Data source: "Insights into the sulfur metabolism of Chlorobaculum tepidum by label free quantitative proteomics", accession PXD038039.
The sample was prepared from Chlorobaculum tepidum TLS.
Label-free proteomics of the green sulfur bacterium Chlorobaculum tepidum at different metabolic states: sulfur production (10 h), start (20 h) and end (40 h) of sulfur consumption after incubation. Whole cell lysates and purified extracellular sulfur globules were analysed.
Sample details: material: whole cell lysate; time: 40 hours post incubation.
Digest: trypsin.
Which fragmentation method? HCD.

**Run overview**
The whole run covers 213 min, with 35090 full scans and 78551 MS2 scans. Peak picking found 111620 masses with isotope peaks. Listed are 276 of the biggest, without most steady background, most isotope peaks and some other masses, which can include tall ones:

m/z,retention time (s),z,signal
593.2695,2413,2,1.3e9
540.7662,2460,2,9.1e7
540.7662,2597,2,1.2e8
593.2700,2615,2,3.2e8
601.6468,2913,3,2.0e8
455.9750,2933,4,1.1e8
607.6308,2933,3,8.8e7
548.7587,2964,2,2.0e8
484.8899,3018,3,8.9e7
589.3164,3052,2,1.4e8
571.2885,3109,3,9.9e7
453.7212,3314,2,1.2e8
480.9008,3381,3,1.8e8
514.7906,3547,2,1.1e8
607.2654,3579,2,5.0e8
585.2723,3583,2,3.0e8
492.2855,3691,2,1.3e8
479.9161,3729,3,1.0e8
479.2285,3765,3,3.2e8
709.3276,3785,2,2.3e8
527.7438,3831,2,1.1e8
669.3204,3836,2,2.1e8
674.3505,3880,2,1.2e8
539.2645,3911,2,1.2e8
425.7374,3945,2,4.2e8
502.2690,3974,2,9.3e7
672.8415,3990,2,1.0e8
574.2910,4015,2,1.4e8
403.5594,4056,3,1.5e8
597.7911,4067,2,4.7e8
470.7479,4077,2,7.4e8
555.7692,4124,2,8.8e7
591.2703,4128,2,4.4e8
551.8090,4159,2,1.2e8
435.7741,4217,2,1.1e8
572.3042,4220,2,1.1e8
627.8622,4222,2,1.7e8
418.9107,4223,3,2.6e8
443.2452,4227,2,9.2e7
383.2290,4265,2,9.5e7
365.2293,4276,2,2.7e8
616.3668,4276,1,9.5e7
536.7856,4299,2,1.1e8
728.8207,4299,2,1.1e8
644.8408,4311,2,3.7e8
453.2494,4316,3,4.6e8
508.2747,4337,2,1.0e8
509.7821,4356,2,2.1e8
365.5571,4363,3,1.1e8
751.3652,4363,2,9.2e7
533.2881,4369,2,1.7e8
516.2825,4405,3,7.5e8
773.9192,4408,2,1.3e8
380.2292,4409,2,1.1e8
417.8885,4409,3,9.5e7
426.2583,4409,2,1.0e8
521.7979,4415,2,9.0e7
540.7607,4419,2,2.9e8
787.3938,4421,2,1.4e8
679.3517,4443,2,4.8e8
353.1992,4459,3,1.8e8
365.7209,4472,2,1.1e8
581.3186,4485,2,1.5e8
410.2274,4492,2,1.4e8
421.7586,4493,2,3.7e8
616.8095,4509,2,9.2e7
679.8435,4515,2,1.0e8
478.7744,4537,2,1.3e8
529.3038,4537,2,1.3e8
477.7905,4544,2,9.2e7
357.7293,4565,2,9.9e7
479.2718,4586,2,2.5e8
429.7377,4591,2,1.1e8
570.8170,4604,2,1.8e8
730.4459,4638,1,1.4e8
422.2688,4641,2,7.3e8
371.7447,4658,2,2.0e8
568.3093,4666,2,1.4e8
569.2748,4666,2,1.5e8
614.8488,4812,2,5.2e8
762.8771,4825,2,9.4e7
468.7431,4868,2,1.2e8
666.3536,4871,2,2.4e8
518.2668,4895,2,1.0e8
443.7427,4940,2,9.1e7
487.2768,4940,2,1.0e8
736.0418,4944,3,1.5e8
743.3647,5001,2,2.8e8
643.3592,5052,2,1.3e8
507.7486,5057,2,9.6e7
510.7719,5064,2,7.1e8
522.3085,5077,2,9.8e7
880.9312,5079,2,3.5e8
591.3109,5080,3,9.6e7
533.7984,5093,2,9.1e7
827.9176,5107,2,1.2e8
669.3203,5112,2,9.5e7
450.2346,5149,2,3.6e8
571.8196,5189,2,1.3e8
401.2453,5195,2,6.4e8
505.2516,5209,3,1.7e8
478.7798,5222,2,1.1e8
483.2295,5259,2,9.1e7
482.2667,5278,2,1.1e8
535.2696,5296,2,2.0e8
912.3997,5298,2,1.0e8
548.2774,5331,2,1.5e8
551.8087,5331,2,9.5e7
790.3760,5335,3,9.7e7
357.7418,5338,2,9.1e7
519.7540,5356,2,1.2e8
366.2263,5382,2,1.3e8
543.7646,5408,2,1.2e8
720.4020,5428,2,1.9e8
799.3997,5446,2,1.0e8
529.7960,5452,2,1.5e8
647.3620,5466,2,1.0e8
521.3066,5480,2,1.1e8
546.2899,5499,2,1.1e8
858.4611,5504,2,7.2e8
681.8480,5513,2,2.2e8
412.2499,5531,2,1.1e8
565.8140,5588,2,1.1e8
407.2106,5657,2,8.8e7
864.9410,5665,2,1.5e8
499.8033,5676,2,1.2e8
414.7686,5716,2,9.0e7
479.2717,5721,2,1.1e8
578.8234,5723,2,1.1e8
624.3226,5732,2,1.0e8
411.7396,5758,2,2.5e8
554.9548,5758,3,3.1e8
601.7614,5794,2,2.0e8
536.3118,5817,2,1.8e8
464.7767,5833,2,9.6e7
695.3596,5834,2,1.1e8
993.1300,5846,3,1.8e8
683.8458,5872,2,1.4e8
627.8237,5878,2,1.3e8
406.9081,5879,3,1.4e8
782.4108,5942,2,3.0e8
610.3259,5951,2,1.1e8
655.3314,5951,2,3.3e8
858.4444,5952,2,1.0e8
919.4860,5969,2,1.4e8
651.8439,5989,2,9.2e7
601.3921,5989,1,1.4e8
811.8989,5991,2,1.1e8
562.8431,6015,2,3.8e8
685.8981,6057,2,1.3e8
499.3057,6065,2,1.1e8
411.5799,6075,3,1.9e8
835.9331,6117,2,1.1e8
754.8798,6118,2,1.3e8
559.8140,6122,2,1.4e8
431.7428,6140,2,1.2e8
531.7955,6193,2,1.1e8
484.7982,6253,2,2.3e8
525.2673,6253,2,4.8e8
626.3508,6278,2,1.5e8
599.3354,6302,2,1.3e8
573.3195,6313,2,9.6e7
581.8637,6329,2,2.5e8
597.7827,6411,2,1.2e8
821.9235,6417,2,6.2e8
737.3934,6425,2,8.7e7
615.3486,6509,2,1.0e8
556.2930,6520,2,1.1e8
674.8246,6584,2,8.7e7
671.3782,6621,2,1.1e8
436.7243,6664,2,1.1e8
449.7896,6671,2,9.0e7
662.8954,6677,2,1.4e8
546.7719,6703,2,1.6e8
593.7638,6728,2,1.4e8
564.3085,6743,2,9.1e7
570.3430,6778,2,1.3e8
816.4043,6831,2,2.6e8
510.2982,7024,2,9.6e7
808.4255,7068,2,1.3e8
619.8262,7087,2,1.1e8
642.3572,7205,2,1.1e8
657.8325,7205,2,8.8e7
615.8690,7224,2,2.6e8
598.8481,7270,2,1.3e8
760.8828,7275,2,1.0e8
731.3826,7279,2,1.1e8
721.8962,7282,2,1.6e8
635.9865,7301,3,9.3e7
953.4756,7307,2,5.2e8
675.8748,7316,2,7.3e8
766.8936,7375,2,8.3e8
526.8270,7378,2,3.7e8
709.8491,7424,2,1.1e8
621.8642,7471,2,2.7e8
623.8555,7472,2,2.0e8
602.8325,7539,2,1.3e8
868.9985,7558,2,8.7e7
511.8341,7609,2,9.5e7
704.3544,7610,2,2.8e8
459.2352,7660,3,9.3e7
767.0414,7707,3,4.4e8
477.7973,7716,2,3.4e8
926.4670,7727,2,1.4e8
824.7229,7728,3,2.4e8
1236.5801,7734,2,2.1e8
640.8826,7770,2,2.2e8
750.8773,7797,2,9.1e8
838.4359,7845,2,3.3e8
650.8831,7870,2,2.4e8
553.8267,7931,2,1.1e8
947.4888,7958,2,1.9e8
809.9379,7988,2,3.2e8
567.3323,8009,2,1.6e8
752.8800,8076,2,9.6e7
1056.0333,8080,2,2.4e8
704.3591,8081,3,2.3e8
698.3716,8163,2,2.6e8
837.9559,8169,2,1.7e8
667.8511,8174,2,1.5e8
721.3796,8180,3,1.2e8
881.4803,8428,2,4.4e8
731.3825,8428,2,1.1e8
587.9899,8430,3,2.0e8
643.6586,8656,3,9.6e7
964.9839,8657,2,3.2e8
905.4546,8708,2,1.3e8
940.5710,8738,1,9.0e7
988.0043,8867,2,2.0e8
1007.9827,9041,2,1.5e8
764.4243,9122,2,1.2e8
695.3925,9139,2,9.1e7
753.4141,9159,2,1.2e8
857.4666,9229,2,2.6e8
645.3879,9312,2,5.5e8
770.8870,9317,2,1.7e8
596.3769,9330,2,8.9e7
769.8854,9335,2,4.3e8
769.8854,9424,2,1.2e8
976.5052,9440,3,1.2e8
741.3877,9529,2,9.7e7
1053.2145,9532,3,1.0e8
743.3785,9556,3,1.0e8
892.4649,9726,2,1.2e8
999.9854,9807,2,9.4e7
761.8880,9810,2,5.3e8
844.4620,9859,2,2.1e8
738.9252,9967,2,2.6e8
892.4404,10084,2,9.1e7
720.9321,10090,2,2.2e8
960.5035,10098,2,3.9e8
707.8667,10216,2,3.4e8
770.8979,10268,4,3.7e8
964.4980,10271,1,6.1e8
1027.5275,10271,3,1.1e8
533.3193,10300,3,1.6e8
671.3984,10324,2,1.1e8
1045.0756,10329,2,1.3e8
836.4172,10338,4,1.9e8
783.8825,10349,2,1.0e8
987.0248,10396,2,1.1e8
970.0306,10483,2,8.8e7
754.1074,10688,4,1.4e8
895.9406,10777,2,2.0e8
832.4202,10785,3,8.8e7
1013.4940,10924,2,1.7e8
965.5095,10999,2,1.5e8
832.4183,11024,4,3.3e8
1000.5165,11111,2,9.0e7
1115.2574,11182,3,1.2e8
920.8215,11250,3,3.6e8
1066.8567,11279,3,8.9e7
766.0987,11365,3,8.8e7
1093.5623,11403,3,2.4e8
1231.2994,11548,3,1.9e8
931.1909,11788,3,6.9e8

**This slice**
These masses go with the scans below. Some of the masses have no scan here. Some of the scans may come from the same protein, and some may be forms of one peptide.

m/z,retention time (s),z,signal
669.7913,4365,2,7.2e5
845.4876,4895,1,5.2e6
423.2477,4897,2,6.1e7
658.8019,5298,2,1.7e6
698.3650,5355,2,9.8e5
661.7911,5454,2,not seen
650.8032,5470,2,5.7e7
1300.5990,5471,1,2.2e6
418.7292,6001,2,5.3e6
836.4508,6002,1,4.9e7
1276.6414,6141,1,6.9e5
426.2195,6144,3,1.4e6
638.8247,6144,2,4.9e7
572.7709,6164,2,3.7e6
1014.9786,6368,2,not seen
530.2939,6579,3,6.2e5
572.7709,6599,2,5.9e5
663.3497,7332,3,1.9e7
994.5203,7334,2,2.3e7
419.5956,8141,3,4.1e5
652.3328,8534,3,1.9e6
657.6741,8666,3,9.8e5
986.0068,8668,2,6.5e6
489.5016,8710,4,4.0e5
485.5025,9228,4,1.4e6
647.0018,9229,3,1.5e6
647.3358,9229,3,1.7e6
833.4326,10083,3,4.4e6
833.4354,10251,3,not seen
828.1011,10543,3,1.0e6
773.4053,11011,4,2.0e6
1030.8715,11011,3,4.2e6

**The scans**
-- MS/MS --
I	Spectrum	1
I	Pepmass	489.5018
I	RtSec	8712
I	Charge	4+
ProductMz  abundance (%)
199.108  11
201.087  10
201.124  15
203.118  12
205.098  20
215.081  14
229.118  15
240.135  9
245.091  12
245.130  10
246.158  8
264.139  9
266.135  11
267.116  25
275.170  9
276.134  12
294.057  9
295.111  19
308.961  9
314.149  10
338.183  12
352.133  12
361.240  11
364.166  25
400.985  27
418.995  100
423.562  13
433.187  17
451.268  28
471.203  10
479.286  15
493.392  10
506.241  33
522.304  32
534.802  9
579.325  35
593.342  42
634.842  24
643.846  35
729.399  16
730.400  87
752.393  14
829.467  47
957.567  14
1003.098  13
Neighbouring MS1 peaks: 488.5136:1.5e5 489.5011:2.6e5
Proposed peptide: M[+15.9949]FGFAVEAEKVHAALYR (confidence 0.99)
Source protein: Rubrerythrin (CT1327, Q8KCT4)
Ion assignments: 338.183 (y2) | 451.268 (y3) | 522.304 (y4) | 593.342 (y5) | 730.400 (y6) | 829.467 (y7) | 957.567 (y8) | 479.286 (y8++) | 579.325 (y10++) | 643.846 (y11++) | 295.111 (b2) | 352.133 (b3) | 534.802 (y9-H2O++) | 634.842 (y11-H2O++) | 506.241 (b5-CH4SO) | 267.116 (a2) | 201.087 (EA internal) | 201.124 (VE-CO internal) | 205.098 (FG internal) | 229.118 (VE internal) | 276.134 (GFA internal)

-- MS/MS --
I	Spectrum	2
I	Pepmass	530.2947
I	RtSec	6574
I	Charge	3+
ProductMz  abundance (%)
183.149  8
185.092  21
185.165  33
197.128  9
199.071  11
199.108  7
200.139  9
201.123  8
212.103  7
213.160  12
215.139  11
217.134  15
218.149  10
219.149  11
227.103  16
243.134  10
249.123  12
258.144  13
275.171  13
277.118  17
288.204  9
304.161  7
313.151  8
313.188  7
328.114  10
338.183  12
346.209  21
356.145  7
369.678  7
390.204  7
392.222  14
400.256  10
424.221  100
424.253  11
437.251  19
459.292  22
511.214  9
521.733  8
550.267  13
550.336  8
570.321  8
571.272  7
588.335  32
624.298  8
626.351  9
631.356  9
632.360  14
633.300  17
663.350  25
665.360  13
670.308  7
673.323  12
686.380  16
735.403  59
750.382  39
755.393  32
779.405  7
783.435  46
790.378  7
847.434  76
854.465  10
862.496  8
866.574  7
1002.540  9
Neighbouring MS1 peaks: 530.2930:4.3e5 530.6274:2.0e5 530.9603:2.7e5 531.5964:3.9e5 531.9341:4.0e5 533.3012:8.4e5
Proposed peptide: LAKSPEEVFEIAQK (confidence 0.90)
Source protein: Succinate--CoA ligase [ADP-forming] subunit beta (sucC, Q8KFE7)
Ion assignments: 275.171 (y2) | 346.209 (y3) | 459.292 (y4) | 588.335 (y5) | 735.403 (y6) | 400.256 (b4) | 626.351 (b6) | 755.393 (b7) | 854.465 (b8) | 258.144 (y2-NH3) | 570.321 (y5-H2O) | 313.188 (KSP internal) | 356.145 (PEE internal) | 390.204 (FEI internal)
Probably co-isolated: IVPSLEM[+15.9949]VR (2+), giving 213.160 (b2) | 550.267 (y4) | 663.350 (y5) | 750.382 (y6) | 847.434 (y7)

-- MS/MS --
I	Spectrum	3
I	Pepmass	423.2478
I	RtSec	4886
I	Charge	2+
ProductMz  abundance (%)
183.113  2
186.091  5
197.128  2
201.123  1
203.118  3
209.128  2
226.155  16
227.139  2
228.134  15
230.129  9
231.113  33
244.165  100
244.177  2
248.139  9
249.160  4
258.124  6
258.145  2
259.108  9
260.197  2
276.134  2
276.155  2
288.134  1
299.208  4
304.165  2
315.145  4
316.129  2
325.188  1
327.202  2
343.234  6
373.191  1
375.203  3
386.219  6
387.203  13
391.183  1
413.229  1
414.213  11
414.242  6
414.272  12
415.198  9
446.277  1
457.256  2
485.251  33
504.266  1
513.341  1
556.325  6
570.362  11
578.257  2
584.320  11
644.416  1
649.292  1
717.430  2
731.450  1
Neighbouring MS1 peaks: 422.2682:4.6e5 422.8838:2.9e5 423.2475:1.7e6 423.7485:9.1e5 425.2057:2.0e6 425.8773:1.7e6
Proposed peptide: QFGVAVPK (confidence 0.99)
Source protein: Succinate--CoA ligase [ADP-forming] subunit beta (sucC, Q8KFE7)
Ion assignments: 244.165 (y2) | 343.234 (y3) | 414.272 (y4) | 513.341 (y5) | 570.362 (y6) | 717.430 (y7) | 276.134 (b2) | 226.155 (y2-H2O) | 227.139 (y2-NH3) | 258.124 (b2-H2O) | 259.108 (b2-NH3) | 315.145 (b3-H2O) | 316.129 (b3-NH3) | 414.213 (b4-H2O) | 415.198 (b4-NH3) | 485.251 (b5-H2O) | 584.320 (b6-H2O) | 248.139 (a2) | 414.242 (p-H2O++) | 197.128 (VP internal) | 228.134 (GVA internal) | 304.165 (FGV internal) | 327.202 (GVAV internal) | 375.203 (FGVA internal)

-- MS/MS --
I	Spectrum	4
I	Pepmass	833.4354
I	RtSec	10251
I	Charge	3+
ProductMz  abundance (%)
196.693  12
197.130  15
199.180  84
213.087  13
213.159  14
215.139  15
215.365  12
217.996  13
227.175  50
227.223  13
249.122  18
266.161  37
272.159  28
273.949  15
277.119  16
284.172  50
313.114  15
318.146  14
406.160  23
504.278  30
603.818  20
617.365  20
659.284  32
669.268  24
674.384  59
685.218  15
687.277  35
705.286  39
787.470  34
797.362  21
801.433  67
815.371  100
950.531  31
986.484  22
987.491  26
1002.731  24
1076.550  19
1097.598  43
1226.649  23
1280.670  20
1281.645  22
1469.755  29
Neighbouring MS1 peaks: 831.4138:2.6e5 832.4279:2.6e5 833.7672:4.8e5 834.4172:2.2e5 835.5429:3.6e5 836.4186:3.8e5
Proposed peptide: LLIEEGM[+15.9949]NIDKEFYLGITLDR (confidence 0.90)
Source protein: Succinate--CoA ligase [ADP-forming] subunit beta (sucC, Q8KFE7)
Ion assignments: 504.278 (y4) | 617.365 (y5) | 674.384 (y6) | 787.470 (y7) | 950.531 (y8) | 1097.598 (y9) | 1226.649 (y10) | 1469.755 (y12) | 227.175 (b2) | 199.180 (a2) | 272.159 (GIT internal)

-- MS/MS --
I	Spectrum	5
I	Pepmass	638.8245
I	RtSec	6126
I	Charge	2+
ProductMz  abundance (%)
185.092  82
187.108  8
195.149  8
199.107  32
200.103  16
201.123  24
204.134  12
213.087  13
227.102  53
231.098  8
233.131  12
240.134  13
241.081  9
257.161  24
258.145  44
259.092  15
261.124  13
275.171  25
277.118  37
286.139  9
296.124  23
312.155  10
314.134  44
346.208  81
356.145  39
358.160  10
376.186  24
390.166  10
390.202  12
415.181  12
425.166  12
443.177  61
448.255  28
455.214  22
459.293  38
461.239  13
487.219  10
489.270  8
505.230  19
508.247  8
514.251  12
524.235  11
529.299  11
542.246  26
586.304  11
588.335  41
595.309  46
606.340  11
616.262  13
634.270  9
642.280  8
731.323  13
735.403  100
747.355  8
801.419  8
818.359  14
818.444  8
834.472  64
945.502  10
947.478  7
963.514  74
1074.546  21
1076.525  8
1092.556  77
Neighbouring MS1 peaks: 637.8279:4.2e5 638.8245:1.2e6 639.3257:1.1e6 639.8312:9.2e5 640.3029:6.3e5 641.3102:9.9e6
Relative to scan 2, this peptide measures about 312.23 Da lighter. The peaks in common include scan 2's y2, y3, y4, y5 and y6. Moved by the same mass: scan 2's b7 to 443.177 (b4 here), b8 to 542.246 (b5 here).
Proposed peptide: SPEEVFEIAQK (confidence 0.99)
Source protein: Succinate--CoA ligase [ADP-forming] subunit beta (sucC, Q8KFE7)
Ion assignments: 275.171 (y2) | 346.208 (y3) | 459.293 (y4) | 588.335 (y5) | 735.403 (y6) | 834.472 (y7) | 963.514 (y8) | 1092.556 (y9) | 595.309 (y10++) | 185.092 (b2) | 314.134 (b3) | 443.177 (b4) | 542.246 (b5) | 818.359 (b7) | 257.161 (y2-H2O) | 258.145 (y2-NH3) | 945.502 (y8-H2O) | 1074.546 (y9-H2O) | 586.304 (y10-H2O++) | 296.124 (b3-H2O) | 425.166 (b4-H2O) | 524.235 (b5-H2O) | 286.139 (a3) | 415.181 (a4) | 514.251 (a5) | 199.107 (PE-CO internal) | 200.103 (AQ internal) | 227.102 (PE internal) | 231.098 (EE-CO internal) | 241.081 (EE-H2O internal) | 259.092 (EE internal) | 277.118 (FE internal) | 356.145 (PEE internal) | 358.160 (EEV internal) | 376.186 (EVF internal) | 390.202 (FEI internal) | 455.214 (PEEV internal) | 461.239 (FEIA internal) | 489.270 (VFEI internal) | 505.230 (EEVF internal) | 731.323 (PEEVFE internal)

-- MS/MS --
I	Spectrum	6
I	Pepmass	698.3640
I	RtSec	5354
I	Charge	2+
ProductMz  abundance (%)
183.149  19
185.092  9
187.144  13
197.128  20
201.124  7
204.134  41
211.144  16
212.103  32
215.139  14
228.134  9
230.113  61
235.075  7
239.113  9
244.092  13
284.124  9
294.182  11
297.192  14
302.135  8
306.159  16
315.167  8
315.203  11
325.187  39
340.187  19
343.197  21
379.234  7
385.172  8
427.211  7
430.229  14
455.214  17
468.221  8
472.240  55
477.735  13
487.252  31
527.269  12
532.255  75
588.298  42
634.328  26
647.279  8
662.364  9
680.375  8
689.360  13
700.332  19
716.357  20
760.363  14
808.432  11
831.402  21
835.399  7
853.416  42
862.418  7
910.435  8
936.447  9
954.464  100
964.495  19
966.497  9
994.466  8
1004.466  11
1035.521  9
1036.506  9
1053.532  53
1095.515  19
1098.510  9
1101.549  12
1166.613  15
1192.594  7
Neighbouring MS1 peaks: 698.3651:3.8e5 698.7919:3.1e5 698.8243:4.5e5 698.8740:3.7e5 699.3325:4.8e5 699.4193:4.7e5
Proposed peptide: GATLVTHQTGPEGK (confidence 0.99)
Source protein: Succinate--CoA ligase [ADP-forming] subunit beta (sucC, Q8KFE7)
Ion assignments: 204.134 (y2) | 430.229 (y4) | 487.252 (y5) | 588.298 (y6) | 716.357 (y7) | 853.416 (y8) | 427.211 (y8++) | 954.464 (y9) | 477.735 (y9++) | 1053.532 (y10) | 527.269 (y10++) | 1166.613 (y11) | 230.113 (b3) | 343.197 (b4) | 680.375 (b7) | 808.432 (b8) | 966.497 (b10) | 1192.594 (b12) | 315.167 (y3-H2O) | 835.399 (y8-H2O) | 936.447 (y9-H2O) | 1035.521 (y10-H2O) | 1036.506 (y10-NH3) | 212.103 (b3-H2O) | 325.187 (b4-H2O) | 662.364 (b7-H2O) | 315.203 (a4) | 689.360 (p-H2O++) | 187.144 (TL-CO internal) | 197.128 (TL-H2O internal) | 201.124 (VT internal) | 215.139 (TL internal) | 239.113 (TH internal) | 284.124 (GPE internal) | 385.172 (TGPE internal) | 468.221 (THQT internal)

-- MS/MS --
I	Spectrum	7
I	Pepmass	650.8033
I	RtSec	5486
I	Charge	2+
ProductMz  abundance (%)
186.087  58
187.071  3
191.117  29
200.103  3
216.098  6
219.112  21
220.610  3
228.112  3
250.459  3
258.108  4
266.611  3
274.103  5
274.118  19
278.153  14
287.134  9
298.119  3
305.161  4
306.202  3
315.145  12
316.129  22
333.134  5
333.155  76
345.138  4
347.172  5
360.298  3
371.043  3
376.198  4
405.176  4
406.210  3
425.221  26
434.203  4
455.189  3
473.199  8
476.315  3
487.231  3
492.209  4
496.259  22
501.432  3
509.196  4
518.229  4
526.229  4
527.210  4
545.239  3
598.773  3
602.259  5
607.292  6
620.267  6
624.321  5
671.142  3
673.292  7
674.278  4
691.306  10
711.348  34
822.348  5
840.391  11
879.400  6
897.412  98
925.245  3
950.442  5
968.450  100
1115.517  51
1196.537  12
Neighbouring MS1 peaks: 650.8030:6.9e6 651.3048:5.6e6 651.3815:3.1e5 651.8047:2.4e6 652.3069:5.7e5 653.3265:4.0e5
Proposed peptide: NAFAGESQAFMK (confidence 0.99)
Source protein: Rubrerythrin (CT1327, Q8KCT4)
Ion assignments: 278.153 (y2) | 425.221 (y3) | 496.259 (y4) | 624.321 (y5) | 711.348 (y6) | 840.391 (y7) | 897.412 (y8) | 968.450 (y9) | 1115.517 (y10) | 186.087 (b2) | 333.155 (b3) | 607.292 (y5-NH3) | 347.172 (y6-H2O++) | 879.400 (y8-H2O) | 950.442 (y9-H2O) | 315.145 (b3-H2O) | 316.129 (b3-NH3) | 305.161 (a3) | 187.071 (GE internal) | 191.117 (AF-CO internal) | 200.103 (QA internal) | 216.098 (SQ internal) | 219.112 (AF internal) | 258.108 (AGE internal) | 274.103 (GES internal) | 287.134 (SQA internal) | 345.138 (ESQ internal) | 405.176 (FAGE internal) | 434.203 (SQAF internal)

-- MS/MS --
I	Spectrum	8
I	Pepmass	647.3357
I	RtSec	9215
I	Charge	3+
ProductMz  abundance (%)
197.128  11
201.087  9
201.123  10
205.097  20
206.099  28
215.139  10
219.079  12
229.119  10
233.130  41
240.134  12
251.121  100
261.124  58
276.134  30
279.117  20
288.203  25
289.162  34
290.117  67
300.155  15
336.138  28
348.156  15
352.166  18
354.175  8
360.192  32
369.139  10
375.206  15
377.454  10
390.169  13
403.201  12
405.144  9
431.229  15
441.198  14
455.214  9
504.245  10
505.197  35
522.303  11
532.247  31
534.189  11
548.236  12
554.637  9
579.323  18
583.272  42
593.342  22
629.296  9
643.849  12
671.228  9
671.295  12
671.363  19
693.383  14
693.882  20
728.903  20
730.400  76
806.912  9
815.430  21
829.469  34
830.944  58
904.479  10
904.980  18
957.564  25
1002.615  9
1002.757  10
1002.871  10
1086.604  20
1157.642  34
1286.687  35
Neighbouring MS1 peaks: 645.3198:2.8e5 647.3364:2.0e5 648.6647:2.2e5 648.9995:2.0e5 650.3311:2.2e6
Proposed peptide: MFGFAVEAEKVHAALYR as its M+1 isotope (confidence 0.99)
Source protein: Rubrerythrin (CT1327, Q8KCT4)
Ion assignments: 522.303 (y4) | 593.342 (y5) | 730.400 (y6) | 829.469 (y7) | 957.564 (y8) | 1086.604 (y9) | 1157.642 (y10) | 579.323 (y10++) | 1286.687 (y11) | 643.849 (y11++) | 693.383 (y12++) | 728.903 (y13++) | 830.944 (y15++) | 904.479 (y16++) | 279.117 (b2) | 336.138 (b3) | 251.121 (a2) | 276.134 (GFA internal) | 300.155 (AVE internal) | 352.166 (FGF internal) | 375.206 (GFAV internal) | 693.882 (y12++ M+1) | 904.980 (y16++ M+1)

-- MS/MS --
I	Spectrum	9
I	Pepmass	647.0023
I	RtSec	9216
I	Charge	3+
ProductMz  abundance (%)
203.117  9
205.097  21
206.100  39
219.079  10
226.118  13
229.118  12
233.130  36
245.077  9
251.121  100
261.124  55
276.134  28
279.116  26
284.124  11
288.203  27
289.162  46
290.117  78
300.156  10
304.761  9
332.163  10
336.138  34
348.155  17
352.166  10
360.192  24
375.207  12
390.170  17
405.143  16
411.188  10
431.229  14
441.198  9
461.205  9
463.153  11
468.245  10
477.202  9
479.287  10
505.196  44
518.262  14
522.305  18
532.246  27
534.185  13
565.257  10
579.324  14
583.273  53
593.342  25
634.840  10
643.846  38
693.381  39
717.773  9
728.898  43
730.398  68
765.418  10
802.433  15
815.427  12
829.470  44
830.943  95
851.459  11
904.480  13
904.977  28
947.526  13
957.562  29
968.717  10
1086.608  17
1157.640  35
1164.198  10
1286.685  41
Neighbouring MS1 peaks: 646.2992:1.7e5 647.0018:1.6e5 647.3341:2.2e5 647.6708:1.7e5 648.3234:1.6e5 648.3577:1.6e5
Compared with scan 1, this peptide measures about 15.99 Da lighter. The peaks in common include scan 1's y4, y5, y6, y7, y8, y8++, y10++ and y11++. Shifted by that mass: scan 1's b2 to 279.116, b3 to 336.138.
Proposed peptide: MFGFAVEAEKVHAALYR (confidence 0.99)
Source protein: Rubrerythrin (CT1327, Q8KCT4)
Ion assignments: 522.305 (y4) | 593.342 (y5) | 730.398 (y6) | 829.470 (y7) | 957.562 (y8) | 479.287 (y8++) | 1086.608 (y9) | 1157.640 (y10) | 579.324 (y10++) | 1286.685 (y11) | 643.846 (y11++) | 693.381 (y12++) | 728.898 (y13++) | 802.433 (y14++) | 830.943 (y15++) | 904.480 (y16++) | 279.116 (b2) | 336.138 (b3) | 634.840 (y11-H2O++) | 251.121 (a2) | 205.097 (FG internal) | 229.118 (VE internal) | 276.134 (GFA internal) | 300.156 (AVE internal) | 352.166 (FGF internal) | 904.977 (y16++ M+1)

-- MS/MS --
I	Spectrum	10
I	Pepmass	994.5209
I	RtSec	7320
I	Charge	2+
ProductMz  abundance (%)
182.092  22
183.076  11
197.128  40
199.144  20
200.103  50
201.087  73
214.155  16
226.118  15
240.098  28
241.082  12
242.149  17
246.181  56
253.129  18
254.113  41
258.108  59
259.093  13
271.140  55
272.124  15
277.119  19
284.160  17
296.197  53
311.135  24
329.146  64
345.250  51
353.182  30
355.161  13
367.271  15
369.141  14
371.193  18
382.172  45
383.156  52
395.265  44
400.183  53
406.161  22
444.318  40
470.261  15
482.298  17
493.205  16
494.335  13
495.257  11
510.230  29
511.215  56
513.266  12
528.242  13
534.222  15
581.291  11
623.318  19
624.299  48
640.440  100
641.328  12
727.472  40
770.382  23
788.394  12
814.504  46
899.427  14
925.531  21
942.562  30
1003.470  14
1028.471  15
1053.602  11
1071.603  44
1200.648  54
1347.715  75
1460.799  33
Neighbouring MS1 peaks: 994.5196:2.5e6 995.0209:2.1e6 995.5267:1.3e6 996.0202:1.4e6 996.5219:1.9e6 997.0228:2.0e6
Proposed peptide: QAAEQLFEEQSSPVVVVK (confidence 0.99)
Source protein: Succinate--CoA ligase [ADP-forming] subunit beta (sucC, Q8KFE7)
Ion assignments: 246.181 (y2) | 345.250 (y3) | 444.318 (y4) | 640.440 (y6) | 727.472 (y7) | 814.504 (y8) | 942.562 (y9) | 1071.603 (y10) | 1200.648 (y11) | 1347.715 (y12) | 1460.799 (y13) | 200.103 (b2) | 271.140 (b3) | 400.183 (b4) | 528.242 (b5) | 641.328 (b6) | 788.394 (b7) | 925.531 (y9-NH3) | 1053.602 (y10-H2O) | 182.092 (b2-H2O) | 183.076 (b2-NH3) | 253.129 (b3-H2O) | 254.113 (b3-NH3) | 382.172 (b4-H2O) | 383.156 (b4-NH3) | 510.230 (b5-H2O) | 511.215 (b5-NH3) | 623.318 (b6-H2O) | 624.299 (b6-NH3) | 770.382 (b7-H2O) | 899.427 (b8-H2O) | 1028.471 (b9-H2O) | 197.128 (PV internal) | 199.144 (VV internal) | 201.087 (AE internal) | 214.155 (QL-CO internal) | 240.098 (EQ-H2O internal) | 241.082 (EE-H2O internal) | 242.149 (QL internal) | 258.108 (EQ internal) | 259.093 (EE internal) | 272.124 (AAE internal) | 277.119 (FE internal) | 284.160 (SPV internal) | 296.197 (PVV internal) | 311.135 (AEQ-H2O internal) | 329.146 (AEQ internal) | 353.182 (EQL-H2O internal) | 371.193 (EQL internal) | 395.265 (PVVV internal) | 406.161 (FEE internal) | 494.335 (PVVVV internal) | 534.222 (FEEQ internal)

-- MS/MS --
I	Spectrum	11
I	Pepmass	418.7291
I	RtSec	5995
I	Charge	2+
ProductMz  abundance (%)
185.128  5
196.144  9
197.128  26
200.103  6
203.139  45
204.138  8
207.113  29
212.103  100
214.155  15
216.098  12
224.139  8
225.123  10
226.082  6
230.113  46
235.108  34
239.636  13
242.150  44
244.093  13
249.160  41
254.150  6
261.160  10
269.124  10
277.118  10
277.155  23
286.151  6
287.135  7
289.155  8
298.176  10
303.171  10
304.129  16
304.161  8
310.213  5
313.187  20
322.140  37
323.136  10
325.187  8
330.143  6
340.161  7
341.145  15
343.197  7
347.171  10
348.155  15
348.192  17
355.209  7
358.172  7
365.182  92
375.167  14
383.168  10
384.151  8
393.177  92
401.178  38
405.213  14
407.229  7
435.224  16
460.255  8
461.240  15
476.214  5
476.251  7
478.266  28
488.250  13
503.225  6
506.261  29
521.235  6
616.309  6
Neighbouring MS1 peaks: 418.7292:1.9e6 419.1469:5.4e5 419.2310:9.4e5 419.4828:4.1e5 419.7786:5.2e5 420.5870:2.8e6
Proposed peptide: ASAYIQIA (confidence 0.98)
Source protein: Rubrerythrin (CT1327, Q8KCT4)
Ion assignments: 203.139 (y2) | 230.113 (b3) | 393.177 (b4) | 506.261 (b5) | 185.128 (y2-H2O) | 313.187 (y3-H2O) | 212.103 (b3-H2O) | 375.167 (b4-H2O) | 488.250 (b5-H2O) | 616.309 (b6-H2O) | 365.182 (a4) | 478.266 (a5) | 304.129 (SAY-H2O internal) | 322.140 (SAY internal) | 348.192 (AYI internal) | 405.213 (YIQ internal) | 435.224 (SAYI internal) | 476.251 (AYIQ internal)

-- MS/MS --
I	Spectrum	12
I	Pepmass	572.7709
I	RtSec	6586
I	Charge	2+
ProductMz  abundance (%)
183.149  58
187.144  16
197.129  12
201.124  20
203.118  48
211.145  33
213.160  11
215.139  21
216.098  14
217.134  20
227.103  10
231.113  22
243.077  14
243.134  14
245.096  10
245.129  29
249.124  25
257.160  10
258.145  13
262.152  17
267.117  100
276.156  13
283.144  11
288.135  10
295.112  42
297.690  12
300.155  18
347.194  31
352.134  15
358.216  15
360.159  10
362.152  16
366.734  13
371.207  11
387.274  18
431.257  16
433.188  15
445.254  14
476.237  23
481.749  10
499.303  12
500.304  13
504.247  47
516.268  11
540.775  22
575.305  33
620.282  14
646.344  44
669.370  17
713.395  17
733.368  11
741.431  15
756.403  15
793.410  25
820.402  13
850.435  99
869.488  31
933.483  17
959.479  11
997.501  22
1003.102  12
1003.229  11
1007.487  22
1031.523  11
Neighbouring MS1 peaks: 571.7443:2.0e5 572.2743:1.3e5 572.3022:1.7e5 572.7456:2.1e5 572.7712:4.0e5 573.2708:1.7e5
Proposed peptide: M[+15.9949]FGFAVEAEK (confidence 0.99)
Source protein: Rubrerythrin (CT1327, Q8KCT4)
Ion assignments: 276.156 (y2) | 347.194 (y3) | 476.237 (y4) | 575.305 (y5) | 646.344 (y6) | 793.410 (y7) | 850.435 (y8) | 997.501 (y9) | 295.112 (b2) | 352.134 (b3) | 258.145 (y2-H2O) | 231.113 (b2-CH4SO) | 288.135 (b3-CH4SO) | 267.117 (a2) | 540.775 (p-CH4SO++) | 300.155 (AVE internal)

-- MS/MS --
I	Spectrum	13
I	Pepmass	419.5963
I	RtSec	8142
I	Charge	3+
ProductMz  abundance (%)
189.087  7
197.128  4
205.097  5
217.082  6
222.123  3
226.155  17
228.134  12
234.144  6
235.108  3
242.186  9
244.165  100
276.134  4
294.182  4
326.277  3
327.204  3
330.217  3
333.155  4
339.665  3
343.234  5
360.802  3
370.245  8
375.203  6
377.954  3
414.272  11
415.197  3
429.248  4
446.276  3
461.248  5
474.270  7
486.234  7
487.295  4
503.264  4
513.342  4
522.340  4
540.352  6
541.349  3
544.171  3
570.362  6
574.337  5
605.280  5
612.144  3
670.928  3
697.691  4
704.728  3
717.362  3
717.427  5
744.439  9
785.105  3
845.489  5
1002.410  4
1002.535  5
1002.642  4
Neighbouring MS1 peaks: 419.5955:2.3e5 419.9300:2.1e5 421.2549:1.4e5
Relative to scan 3, the neutral mass is about 411.29 Da heavier. The peaks in common include that scan's y2, y3, y4, y5, y6 and y7.
Proposed peptide: GILKQFGVAVPK (confidence 0.99)
Source protein: Succinate--CoA ligase [ADP-forming] subunit beta (sucC, Q8KFE7)
Ion assignments: 244.165 (y2) | 343.234 (y3) | 414.272 (y4) | 513.342 (y5) | 570.362 (y6) | 717.427 (y7) | 845.489 (y8) | 487.295 (y9++) | 540.352 (b5) | 744.439 (b7) | 226.155 (y2-H2O) | 522.340 (b5-H2O) | 197.128 (VP internal) | 205.097 (FG internal) | 228.134 (GVA internal) | 242.186 (LK internal) | 276.134 (QF internal) | 327.204 (GVAV internal) | 333.155 (QFG internal) | 370.245 (LKQ internal) | 375.203 (FGVA internal) | 461.248 (KQFG internal)

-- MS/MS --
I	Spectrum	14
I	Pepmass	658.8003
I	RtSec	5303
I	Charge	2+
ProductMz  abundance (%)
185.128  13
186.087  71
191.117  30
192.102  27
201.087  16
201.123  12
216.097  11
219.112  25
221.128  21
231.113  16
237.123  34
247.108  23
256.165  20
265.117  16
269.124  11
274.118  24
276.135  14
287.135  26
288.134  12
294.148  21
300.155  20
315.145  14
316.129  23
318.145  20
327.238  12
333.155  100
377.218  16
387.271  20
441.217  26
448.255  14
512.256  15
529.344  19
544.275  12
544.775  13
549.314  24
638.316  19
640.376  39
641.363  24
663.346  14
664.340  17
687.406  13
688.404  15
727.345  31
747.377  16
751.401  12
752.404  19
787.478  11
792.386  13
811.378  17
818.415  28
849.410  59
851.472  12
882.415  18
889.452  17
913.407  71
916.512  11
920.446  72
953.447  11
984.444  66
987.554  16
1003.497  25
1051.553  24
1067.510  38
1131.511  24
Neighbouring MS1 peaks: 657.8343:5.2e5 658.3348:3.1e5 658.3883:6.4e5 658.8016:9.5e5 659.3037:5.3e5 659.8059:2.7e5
Against scan 7, this peptide measures about 15.99 Da heavier. Recurring here: scan 7's b2 and b3. Moved by the same mass: scan 7's y2 to 294.148, y3 to 441.217, y4 to 512.256, y6 to 727.345, y8 to 913.407.
Proposed peptide: NAFAGESQAFM[+15.9949]K (confidence 0.99)
Source protein: Rubrerythrin (CT1327, Q8KCT4)
Ion assignments: 294.148 (y2) | 441.217 (y3) | 512.256 (y4) | 727.345 (y6) | 913.407 (y8) | 984.444 (y9) | 1131.511 (y10) | 186.087 (b2) | 333.155 (b3) | 276.135 (y2-H2O) | 377.218 (y3-CH4SO) | 448.255 (y4-CH4SO) | 663.346 (y6-CH4SO) | 792.386 (y7-CH4SO) | 849.410 (y8-CH4SO) | 920.446 (y9-CH4SO) | 1067.510 (y10-CH4SO) | 315.145 (b3-H2O) | 316.129 (b3-NH3) | 269.124 (SQA-H2O internal) | 287.135 (SQA internal)

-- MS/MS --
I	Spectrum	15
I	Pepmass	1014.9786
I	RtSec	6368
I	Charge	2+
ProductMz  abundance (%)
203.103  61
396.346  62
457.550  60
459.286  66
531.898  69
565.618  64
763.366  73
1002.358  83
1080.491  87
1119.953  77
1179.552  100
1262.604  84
Proposed peptide: TTSSNVLM[+15.9949]VSTEGGMEIEK (confidence 0.60)
Source protein: Succinate--CoA ligase [ADP-forming] subunit beta (sucC, Q8KFE7), if the peptide is right
Ion assignments: 763.366 (y7) | 1080.491 (y10) | 1179.552 (y11) | 203.103 (b2)

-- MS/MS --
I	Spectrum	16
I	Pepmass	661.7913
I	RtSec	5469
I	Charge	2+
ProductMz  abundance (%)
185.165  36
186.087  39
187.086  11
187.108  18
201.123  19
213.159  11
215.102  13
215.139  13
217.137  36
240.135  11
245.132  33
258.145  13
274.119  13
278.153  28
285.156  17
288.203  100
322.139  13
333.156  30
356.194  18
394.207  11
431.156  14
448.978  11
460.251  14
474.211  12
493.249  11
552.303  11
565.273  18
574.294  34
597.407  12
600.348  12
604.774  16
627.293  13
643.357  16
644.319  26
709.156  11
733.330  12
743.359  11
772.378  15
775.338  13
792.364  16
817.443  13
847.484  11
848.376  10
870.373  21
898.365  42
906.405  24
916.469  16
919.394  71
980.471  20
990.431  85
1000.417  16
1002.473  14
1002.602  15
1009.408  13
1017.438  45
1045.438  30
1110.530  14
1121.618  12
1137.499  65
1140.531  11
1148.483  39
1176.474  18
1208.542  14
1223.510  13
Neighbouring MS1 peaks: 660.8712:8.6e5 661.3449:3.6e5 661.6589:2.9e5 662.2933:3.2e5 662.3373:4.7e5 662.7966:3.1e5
Against scan 7, this peptide measures about 21.98 Da heavier. Recurring here: that scan's b2, b3 and y2. Shifted by that mass: that scan's y8 to 919.394, y9 to 990.431, y10 to 1137.499.
Proposed peptide: NAFAGESQAFMK plus a sodium ion in place of a proton (+21.982 Da), site not determined (confidence 0.90)
Source protein: Rubrerythrin (CT1327, Q8KCT4)
Ion assignments: 278.153 (y2) | 919.394 (y8) | 990.431 (y9) | 1137.499 (y10) | 1208.542 (y11) | 604.774 (y11++) | 186.087 (b2) | 333.156 (b3) | 898.365 (b9) | 1045.438 (b10) | 1176.474 (b11) | 870.373 (a9) | 1017.438 (a10) | 1148.483 (a11)

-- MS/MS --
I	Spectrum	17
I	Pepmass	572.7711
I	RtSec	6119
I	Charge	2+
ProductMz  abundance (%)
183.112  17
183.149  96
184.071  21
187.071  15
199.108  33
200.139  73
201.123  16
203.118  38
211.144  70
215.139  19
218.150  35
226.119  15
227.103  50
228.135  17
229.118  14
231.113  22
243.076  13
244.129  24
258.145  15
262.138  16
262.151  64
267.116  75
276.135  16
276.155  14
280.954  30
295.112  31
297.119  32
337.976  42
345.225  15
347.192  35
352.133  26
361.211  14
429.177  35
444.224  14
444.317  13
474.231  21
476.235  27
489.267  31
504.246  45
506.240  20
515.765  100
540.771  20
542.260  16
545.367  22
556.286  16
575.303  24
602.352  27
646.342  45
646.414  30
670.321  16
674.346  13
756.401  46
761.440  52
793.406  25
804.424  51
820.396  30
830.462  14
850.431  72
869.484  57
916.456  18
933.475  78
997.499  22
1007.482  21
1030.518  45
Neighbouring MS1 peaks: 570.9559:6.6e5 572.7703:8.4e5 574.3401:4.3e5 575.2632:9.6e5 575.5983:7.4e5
The same precursor as scan 12, but 8 min earlier. The peaks in common include that scan's y2, y3, y4, y5, y6, y7, y8 and y9.
Proposed peptide: M[+15.9949]FGFAVEAEK (confidence 0.99)
Source protein: Rubrerythrin (CT1327, Q8KCT4)
Ion assignments: 276.155 (y2) | 347.192 (y3) | 476.235 (y4) | 575.303 (y5) | 646.342 (y6) | 793.406 (y7) | 850.431 (y8) | 997.499 (y9) | 295.112 (b2) | 352.133 (b3) | 258.145 (y2-H2O) | 231.113 (b2-CH4SO) | 506.240 (b5-CH4SO) | 267.116 (a2) | 540.771 (p-CH4SO++)

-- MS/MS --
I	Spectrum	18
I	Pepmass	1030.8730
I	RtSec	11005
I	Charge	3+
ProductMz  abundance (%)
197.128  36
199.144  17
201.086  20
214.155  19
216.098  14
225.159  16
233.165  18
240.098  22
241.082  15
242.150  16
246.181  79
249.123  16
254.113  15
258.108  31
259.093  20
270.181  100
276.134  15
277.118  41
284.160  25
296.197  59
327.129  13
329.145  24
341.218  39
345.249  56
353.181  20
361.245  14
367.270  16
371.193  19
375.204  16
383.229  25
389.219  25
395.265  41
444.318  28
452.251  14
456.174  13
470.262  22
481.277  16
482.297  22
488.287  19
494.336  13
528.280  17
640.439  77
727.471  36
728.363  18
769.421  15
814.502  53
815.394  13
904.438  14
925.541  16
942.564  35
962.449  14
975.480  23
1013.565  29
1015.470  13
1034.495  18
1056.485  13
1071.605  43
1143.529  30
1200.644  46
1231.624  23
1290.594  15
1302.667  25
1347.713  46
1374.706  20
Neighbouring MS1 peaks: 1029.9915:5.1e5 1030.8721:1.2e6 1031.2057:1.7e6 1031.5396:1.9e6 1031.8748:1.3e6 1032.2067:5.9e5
Compared with scan 10, this peptide measures about 1102.57 Da heavier. The peaks in common include that scan's y4, y6, y7, y8, y9, y10, y11 and y12. Shifted by that mass: that scan's b2 to 1302.667 (b13 here).
Proposed peptide: GIVAFSAEEAKQAAEQLFEEQSSPVVVVK (confidence 0.99)
Source protein: Succinate--CoA ligase [ADP-forming] subunit beta (sucC, Q8KFE7)
Ion assignments: 246.181 (y2) | 345.249 (y3) | 444.318 (y4) | 640.439 (y6) | 727.471 (y7) | 814.502 (y8) | 942.564 (y9) | 1071.605 (y10) | 1200.644 (y11) | 1347.713 (y12) | 270.181 (b3) | 341.218 (b4) | 488.287 (b5) | 904.438 (b9) | 975.480 (b10) | 1231.624 (b12) | 1302.667 (b13) | 925.541 (y9-NH3) | 197.128 (PV internal) | 199.144 (VV internal) | 201.086 (AE internal) | 214.155 (QL-CO internal) | 216.098 (QS internal) | 240.098 (EQ-H2O internal) | 241.082 (EE-H2O internal) | 242.150 (QL internal) | 249.123 (FE-CO internal) | 258.108 (EQ internal) | 259.093 (EE internal) | 277.118 (FE internal) | 284.160 (SPV internal) | 296.197 (PVV internal) | 329.145 (AEQ internal) | 353.181 (EQL-H2O internal) | 371.193 (EQL internal) | 383.229 (SPVV internal) | 389.219 (QLF internal) | 395.265 (PVVV internal) | 494.336 (PVVVV internal)

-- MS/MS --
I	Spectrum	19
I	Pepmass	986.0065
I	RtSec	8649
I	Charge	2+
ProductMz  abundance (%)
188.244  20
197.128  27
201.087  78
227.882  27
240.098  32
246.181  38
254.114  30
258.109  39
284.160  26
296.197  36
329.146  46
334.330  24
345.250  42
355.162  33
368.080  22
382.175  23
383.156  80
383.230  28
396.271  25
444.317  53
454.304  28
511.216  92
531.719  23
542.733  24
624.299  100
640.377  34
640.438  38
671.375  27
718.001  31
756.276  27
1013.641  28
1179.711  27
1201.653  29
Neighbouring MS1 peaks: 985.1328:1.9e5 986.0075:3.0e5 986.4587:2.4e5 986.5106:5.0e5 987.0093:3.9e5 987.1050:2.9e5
Compared with scan 10, this peptide measures about 17.03 Da lighter. Shared peaks include that scan's y2, y3, y4 and y6. Shifted by that mass: scan 10's b3 to 254.114, b4 to 383.156, b5 to 511.216, b6 to 624.299.
Proposed peptide: [-17.0265]-QAAEQLFEEQSSPVVVVK (confidence 0.90)
Source protein: Succinate--CoA ligase [ADP-forming] subunit beta (sucC, Q8KFE7)
Ion assignments: 246.181 (y2) | 345.250 (y3) | 444.317 (y4) | 640.438 (y6) | 254.114 (b3) | 383.156 (b4) | 511.216 (b5) | 624.299 (b6) | 355.162 (a4) | 284.160 (SPV internal) | 296.197 (PVV internal) | 329.146 (AEQ internal) | 383.230 (SPVV internal)

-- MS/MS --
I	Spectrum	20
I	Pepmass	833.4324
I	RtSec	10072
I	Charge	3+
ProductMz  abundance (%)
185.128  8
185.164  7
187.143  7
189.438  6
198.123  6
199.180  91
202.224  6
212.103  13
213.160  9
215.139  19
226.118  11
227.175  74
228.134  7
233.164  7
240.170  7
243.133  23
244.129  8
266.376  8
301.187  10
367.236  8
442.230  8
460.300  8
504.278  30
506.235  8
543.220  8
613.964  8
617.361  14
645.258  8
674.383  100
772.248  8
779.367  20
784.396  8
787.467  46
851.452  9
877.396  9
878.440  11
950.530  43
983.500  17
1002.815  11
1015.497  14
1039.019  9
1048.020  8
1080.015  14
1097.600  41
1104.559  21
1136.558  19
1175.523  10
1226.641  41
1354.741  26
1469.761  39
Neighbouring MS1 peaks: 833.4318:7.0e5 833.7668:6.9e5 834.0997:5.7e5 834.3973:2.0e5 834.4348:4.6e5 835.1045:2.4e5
The same precursor as scan 4, but 3 min earlier. Shared peaks include scan 4's y4, y5, y6, y7, y8, y9, y10 and y12.
Proposed peptide: LLIEEGM[+15.9949]NIDKEFYLGITLDR (confidence 0.99)
Source protein: Succinate--CoA ligase [ADP-forming] subunit beta (sucC, Q8KFE7)
Ion assignments: 504.278 (y4) | 617.361 (y5) | 674.383 (y6) | 787.467 (y7) | 950.530 (y8) | 1097.600 (y9) | 1226.641 (y10) | 1354.741 (y11) | 1469.761 (y12) | 1015.497 (y17++) | 1080.015 (y18++) | 1136.558 (y19++) | 227.175 (b2) | 244.129 (y4-NH3++) | 983.500 (y17-CH4SO++) | 1048.020 (y18-CH4SO++) | 1104.559 (y19-CH4SO++) | 784.396 (b7-H2O) | 199.180 (a2) | 187.143 (IT-CO internal) | 215.139 (IT internal) | 228.134 (NI internal) | 243.133 (IE internal)

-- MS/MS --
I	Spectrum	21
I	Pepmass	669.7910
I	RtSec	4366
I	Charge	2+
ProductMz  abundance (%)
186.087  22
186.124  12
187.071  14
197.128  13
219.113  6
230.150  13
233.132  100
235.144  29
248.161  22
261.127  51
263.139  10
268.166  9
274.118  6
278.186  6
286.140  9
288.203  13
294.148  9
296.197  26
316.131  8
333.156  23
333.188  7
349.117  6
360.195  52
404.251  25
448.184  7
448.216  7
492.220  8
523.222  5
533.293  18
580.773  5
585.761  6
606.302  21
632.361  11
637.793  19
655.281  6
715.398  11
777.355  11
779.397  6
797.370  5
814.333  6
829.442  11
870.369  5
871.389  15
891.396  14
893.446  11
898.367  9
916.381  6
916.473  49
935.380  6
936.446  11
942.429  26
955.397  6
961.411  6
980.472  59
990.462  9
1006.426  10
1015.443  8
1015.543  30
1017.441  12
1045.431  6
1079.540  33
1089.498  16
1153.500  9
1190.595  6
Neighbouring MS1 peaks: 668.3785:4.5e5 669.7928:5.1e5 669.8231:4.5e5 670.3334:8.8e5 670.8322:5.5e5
Proposed peptide: NAFAGESQAFM[+15.9949]K with a sodium ion in place of a proton (+21.982 Da) (unlocalised) (confidence 0.40)
Source protein: Rubrerythrin (CT1327, Q8KCT4), if the peptide is right
Ion assignments: 294.148 (y2) | 1006.426 (y9) | 1153.500 (y10) | 186.087 (b2) | 333.156 (b3) | 898.367 (b9) | 1045.431 (b10) | 230.150 (y2-CH4SO) | 871.389 (y8-CH4SO) | 942.429 (y9-CH4SO) | 1089.498 (y10-CH4SO) | 316.131 (b3-NH3) | 870.369 (a9) | 1017.441 (a10) | 637.793 (p-CH4SO++)

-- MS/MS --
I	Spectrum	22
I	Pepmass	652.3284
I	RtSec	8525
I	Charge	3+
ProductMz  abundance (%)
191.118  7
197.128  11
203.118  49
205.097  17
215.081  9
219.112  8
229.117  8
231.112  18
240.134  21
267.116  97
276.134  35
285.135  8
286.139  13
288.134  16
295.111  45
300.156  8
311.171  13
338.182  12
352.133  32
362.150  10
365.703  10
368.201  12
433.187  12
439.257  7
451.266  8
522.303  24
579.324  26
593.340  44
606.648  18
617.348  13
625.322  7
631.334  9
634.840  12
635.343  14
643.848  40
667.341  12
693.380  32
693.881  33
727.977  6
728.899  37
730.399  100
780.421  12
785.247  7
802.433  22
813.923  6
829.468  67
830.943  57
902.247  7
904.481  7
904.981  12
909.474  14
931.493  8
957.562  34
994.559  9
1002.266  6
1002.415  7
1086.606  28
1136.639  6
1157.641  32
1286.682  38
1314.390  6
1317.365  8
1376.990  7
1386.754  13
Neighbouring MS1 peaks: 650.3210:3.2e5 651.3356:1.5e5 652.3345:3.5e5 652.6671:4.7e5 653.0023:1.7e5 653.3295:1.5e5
Same neutral mass as scan 1, in a different charge state, but 3 min earlier. Shared peaks include scan 1's y3, y4, y5, y6, y7, y8, y10++ and y11++.
Proposed peptide: M[+15.9949]FGFAVEAEKVHAALYR (confidence 0.90)
Source protein: Rubrerythrin (CT1327, Q8KCT4)
Ion assignments: 338.182 (y2) | 451.266 (y3) | 522.303 (y4) | 593.340 (y5) | 730.399 (y6) | 365.703 (y6++) | 829.468 (y7) | 957.562 (y8) | 1086.606 (y9) | 1157.641 (y10) | 579.324 (y10++) | 1286.682 (y11) | 643.848 (y11++) | 693.380 (y12++) | 728.899 (y13++) | 802.433 (y14++) | 830.943 (y15++) | 904.481 (y16++) | 295.111 (b2) | 352.133 (b3) | 634.840 (y11-H2O++) | 231.112 (b2-CH4SO) | 288.134 (b3-CH4SO) | 267.116 (a2) | 191.118 (FA-CO internal) | 205.097 (FG internal) | 219.112 (FA internal) | 229.117 (VE internal) | 276.134 (GFA internal) | 300.156 (AVE internal) | 635.343 (y11-H2O++ M+1) | 693.881 (y12++ M+1) | 904.981 (y16++ M+1)

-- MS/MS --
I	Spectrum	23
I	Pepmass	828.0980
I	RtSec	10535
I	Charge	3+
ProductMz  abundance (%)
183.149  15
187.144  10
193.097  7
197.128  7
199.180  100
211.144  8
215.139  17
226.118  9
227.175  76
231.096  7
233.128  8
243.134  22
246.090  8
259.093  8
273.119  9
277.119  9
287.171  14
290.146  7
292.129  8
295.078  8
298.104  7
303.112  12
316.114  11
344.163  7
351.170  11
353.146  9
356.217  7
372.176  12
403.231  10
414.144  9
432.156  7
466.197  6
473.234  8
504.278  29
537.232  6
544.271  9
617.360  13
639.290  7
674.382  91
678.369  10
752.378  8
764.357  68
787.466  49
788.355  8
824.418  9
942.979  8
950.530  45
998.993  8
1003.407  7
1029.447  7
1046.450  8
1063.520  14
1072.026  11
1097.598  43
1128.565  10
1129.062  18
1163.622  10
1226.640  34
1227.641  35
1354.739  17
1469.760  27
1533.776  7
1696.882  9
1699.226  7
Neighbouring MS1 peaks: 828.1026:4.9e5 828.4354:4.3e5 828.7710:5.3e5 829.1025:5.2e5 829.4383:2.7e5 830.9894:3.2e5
Relative to scan 20, this peptide measures about 16.00 Da lighter. Recurring here: scan 20's y5, y6, y7, y8, y9, y10, y11 and y12. Shifted by that mass, divided by the ion's charge: scan 20's y18++ to 1072.026.
Proposed peptide: LLIEEGMNIDKEFYLGITLDR (confidence 0.99)
Source protein: Succinate--CoA ligase [ADP-forming] subunit beta (sucC, Q8KFE7)
Ion assignments: 290.146 (y2) | 403.231 (y3) | 504.278 (y4) | 617.360 (y5) | 674.382 (y6) | 787.466 (y7) | 950.530 (y8) | 1097.598 (y9) | 1226.640 (y10) | 1354.739 (y11) | 1469.760 (y12) | 1696.882 (y14) | 942.979 (y16++) | 1072.026 (y18++) | 227.175 (b2) | 1128.565 (b10) | 273.119 (y2-NH3) | 998.993 (y17-NH3++) | 199.180 (a2) | 187.144 (IT-CO internal) | 197.128 (IT-H2O internal) | 215.139 (IT internal) | 231.096 (EE-CO internal) | 243.134 (IE internal) | 246.090 (MN internal) | 259.093 (EE internal) | 277.119 (EF internal) | 298.104 (EEG-H2O internal) | 303.112 (GMN internal) | 316.114 (EEG internal) | 356.217 (LIE internal) | 372.176 (IEE internal) | 432.156 (EGMN internal) | 1227.641 (y10 M+1)

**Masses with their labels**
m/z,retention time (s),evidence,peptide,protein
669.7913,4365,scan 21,NAFAGESQAFM[+15.9949]K with a sodium ion in place of a proton (+21.982 Da) (unlocalised) (only a guess),"Rubrerythrin (Q8KCT4), if the peptide is right"
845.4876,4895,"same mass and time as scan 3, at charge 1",QFGVAVPK,sucC
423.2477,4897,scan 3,QFGVAVPK,sucC
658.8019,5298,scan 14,NAFAGESQAFM[+15.9949]K,Rubrerythrin (Q8KCT4)
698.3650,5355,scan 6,GATLVTHQTGPEGK,sucC
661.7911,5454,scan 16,"NAFAGESQAFMK and a sodium ion in place of a proton (+21.982 Da), position not fixed by the fragments",Rubrerythrin (Q8KCT4)
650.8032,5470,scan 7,NAFAGESQAFMK,Rubrerythrin (Q8KCT4)
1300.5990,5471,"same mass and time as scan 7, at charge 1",NAFAGESQAFMK,Rubrerythrin (Q8KCT4)
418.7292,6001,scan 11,ASAYIQIA,Rubrerythrin (Q8KCT4)
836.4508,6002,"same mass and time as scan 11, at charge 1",ASAYIQIA,Rubrerythrin (Q8KCT4)
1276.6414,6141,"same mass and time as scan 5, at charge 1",SPEEVFEIAQK,sucC
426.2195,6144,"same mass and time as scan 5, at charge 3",SPEEVFEIAQK,sucC
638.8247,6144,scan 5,SPEEVFEIAQK,sucC
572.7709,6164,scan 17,M[+15.9949]FGFAVEAEK,Rubrerythrin (Q8KCT4)
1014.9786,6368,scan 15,TTSSNVLM[+15.9949]VSTEGGMEIEK (uncertain),"sucC, if the peptide is right"
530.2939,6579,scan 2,LAKSPEEVFEIAQK,sucC
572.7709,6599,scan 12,M[+15.9949]FGFAVEAEK,Rubrerythrin (Q8KCT4)
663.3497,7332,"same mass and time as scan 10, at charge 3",QAAEQLFEEQSSPVVVVK,sucC
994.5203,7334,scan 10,QAAEQLFEEQSSPVVVVK,sucC
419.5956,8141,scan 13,GILKQFGVAVPK,sucC
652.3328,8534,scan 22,M[+15.9949]FGFAVEAEKVHAALYR,Rubrerythrin (Q8KCT4)
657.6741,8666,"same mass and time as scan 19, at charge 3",[-17.0265]-QAAEQLFEEQSSPVVVVK,sucC
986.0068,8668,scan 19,[-17.0265]-QAAEQLFEEQSSPVVVVK,sucC
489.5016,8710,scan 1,M[+15.9949]FGFAVEAEKVHAALYR,Rubrerythrin (Q8KCT4)
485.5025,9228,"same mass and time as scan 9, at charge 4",MFGFAVEAEKVHAALYR,Rubrerythrin (Q8KCT4)
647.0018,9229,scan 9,MFGFAVEAEKVHAALYR,Rubrerythrin (Q8KCT4)
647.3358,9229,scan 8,MFGFAVEAEKVHAALYR as its M+1 isotope,Rubrerythrin (Q8KCT4)
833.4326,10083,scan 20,LLIEEGM[+15.9949]NIDKEFYLGITLDR,sucC
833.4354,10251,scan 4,LLIEEGM[+15.9949]NIDKEFYLGITLDR,sucC
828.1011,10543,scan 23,LLIEEGMNIDKEFYLGITLDR,sucC
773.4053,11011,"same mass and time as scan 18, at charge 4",GIVAFSAEEAKQAAEQLFEEQSSPVVVVK,sucC
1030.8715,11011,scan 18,GIVAFSAEEAKQAAEQLFEEQSSPVVVVK,sucC

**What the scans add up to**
- Scans 1, 7, 8, 9, 11, 12, 14, 16, 17 and 22: 4 peptides of Rubrerythrin (CT1327, Q8KCT4). These scans cover residues 10-21, 101-117 and 159-166 of its 166 residues. Scan 21 may belong here too.
- Scans 2, 3, 4, 5, 6, 10, 13, 18, 19, 20 and 23: 8 peptides of Succinate--CoA ligase [ADP-forming] subunit beta (sucC, Q8KFE7). These scans cover residues 10-50, 66-79, 82-95 and 100-120 of its 392 residues. Scan 15 may belong here too.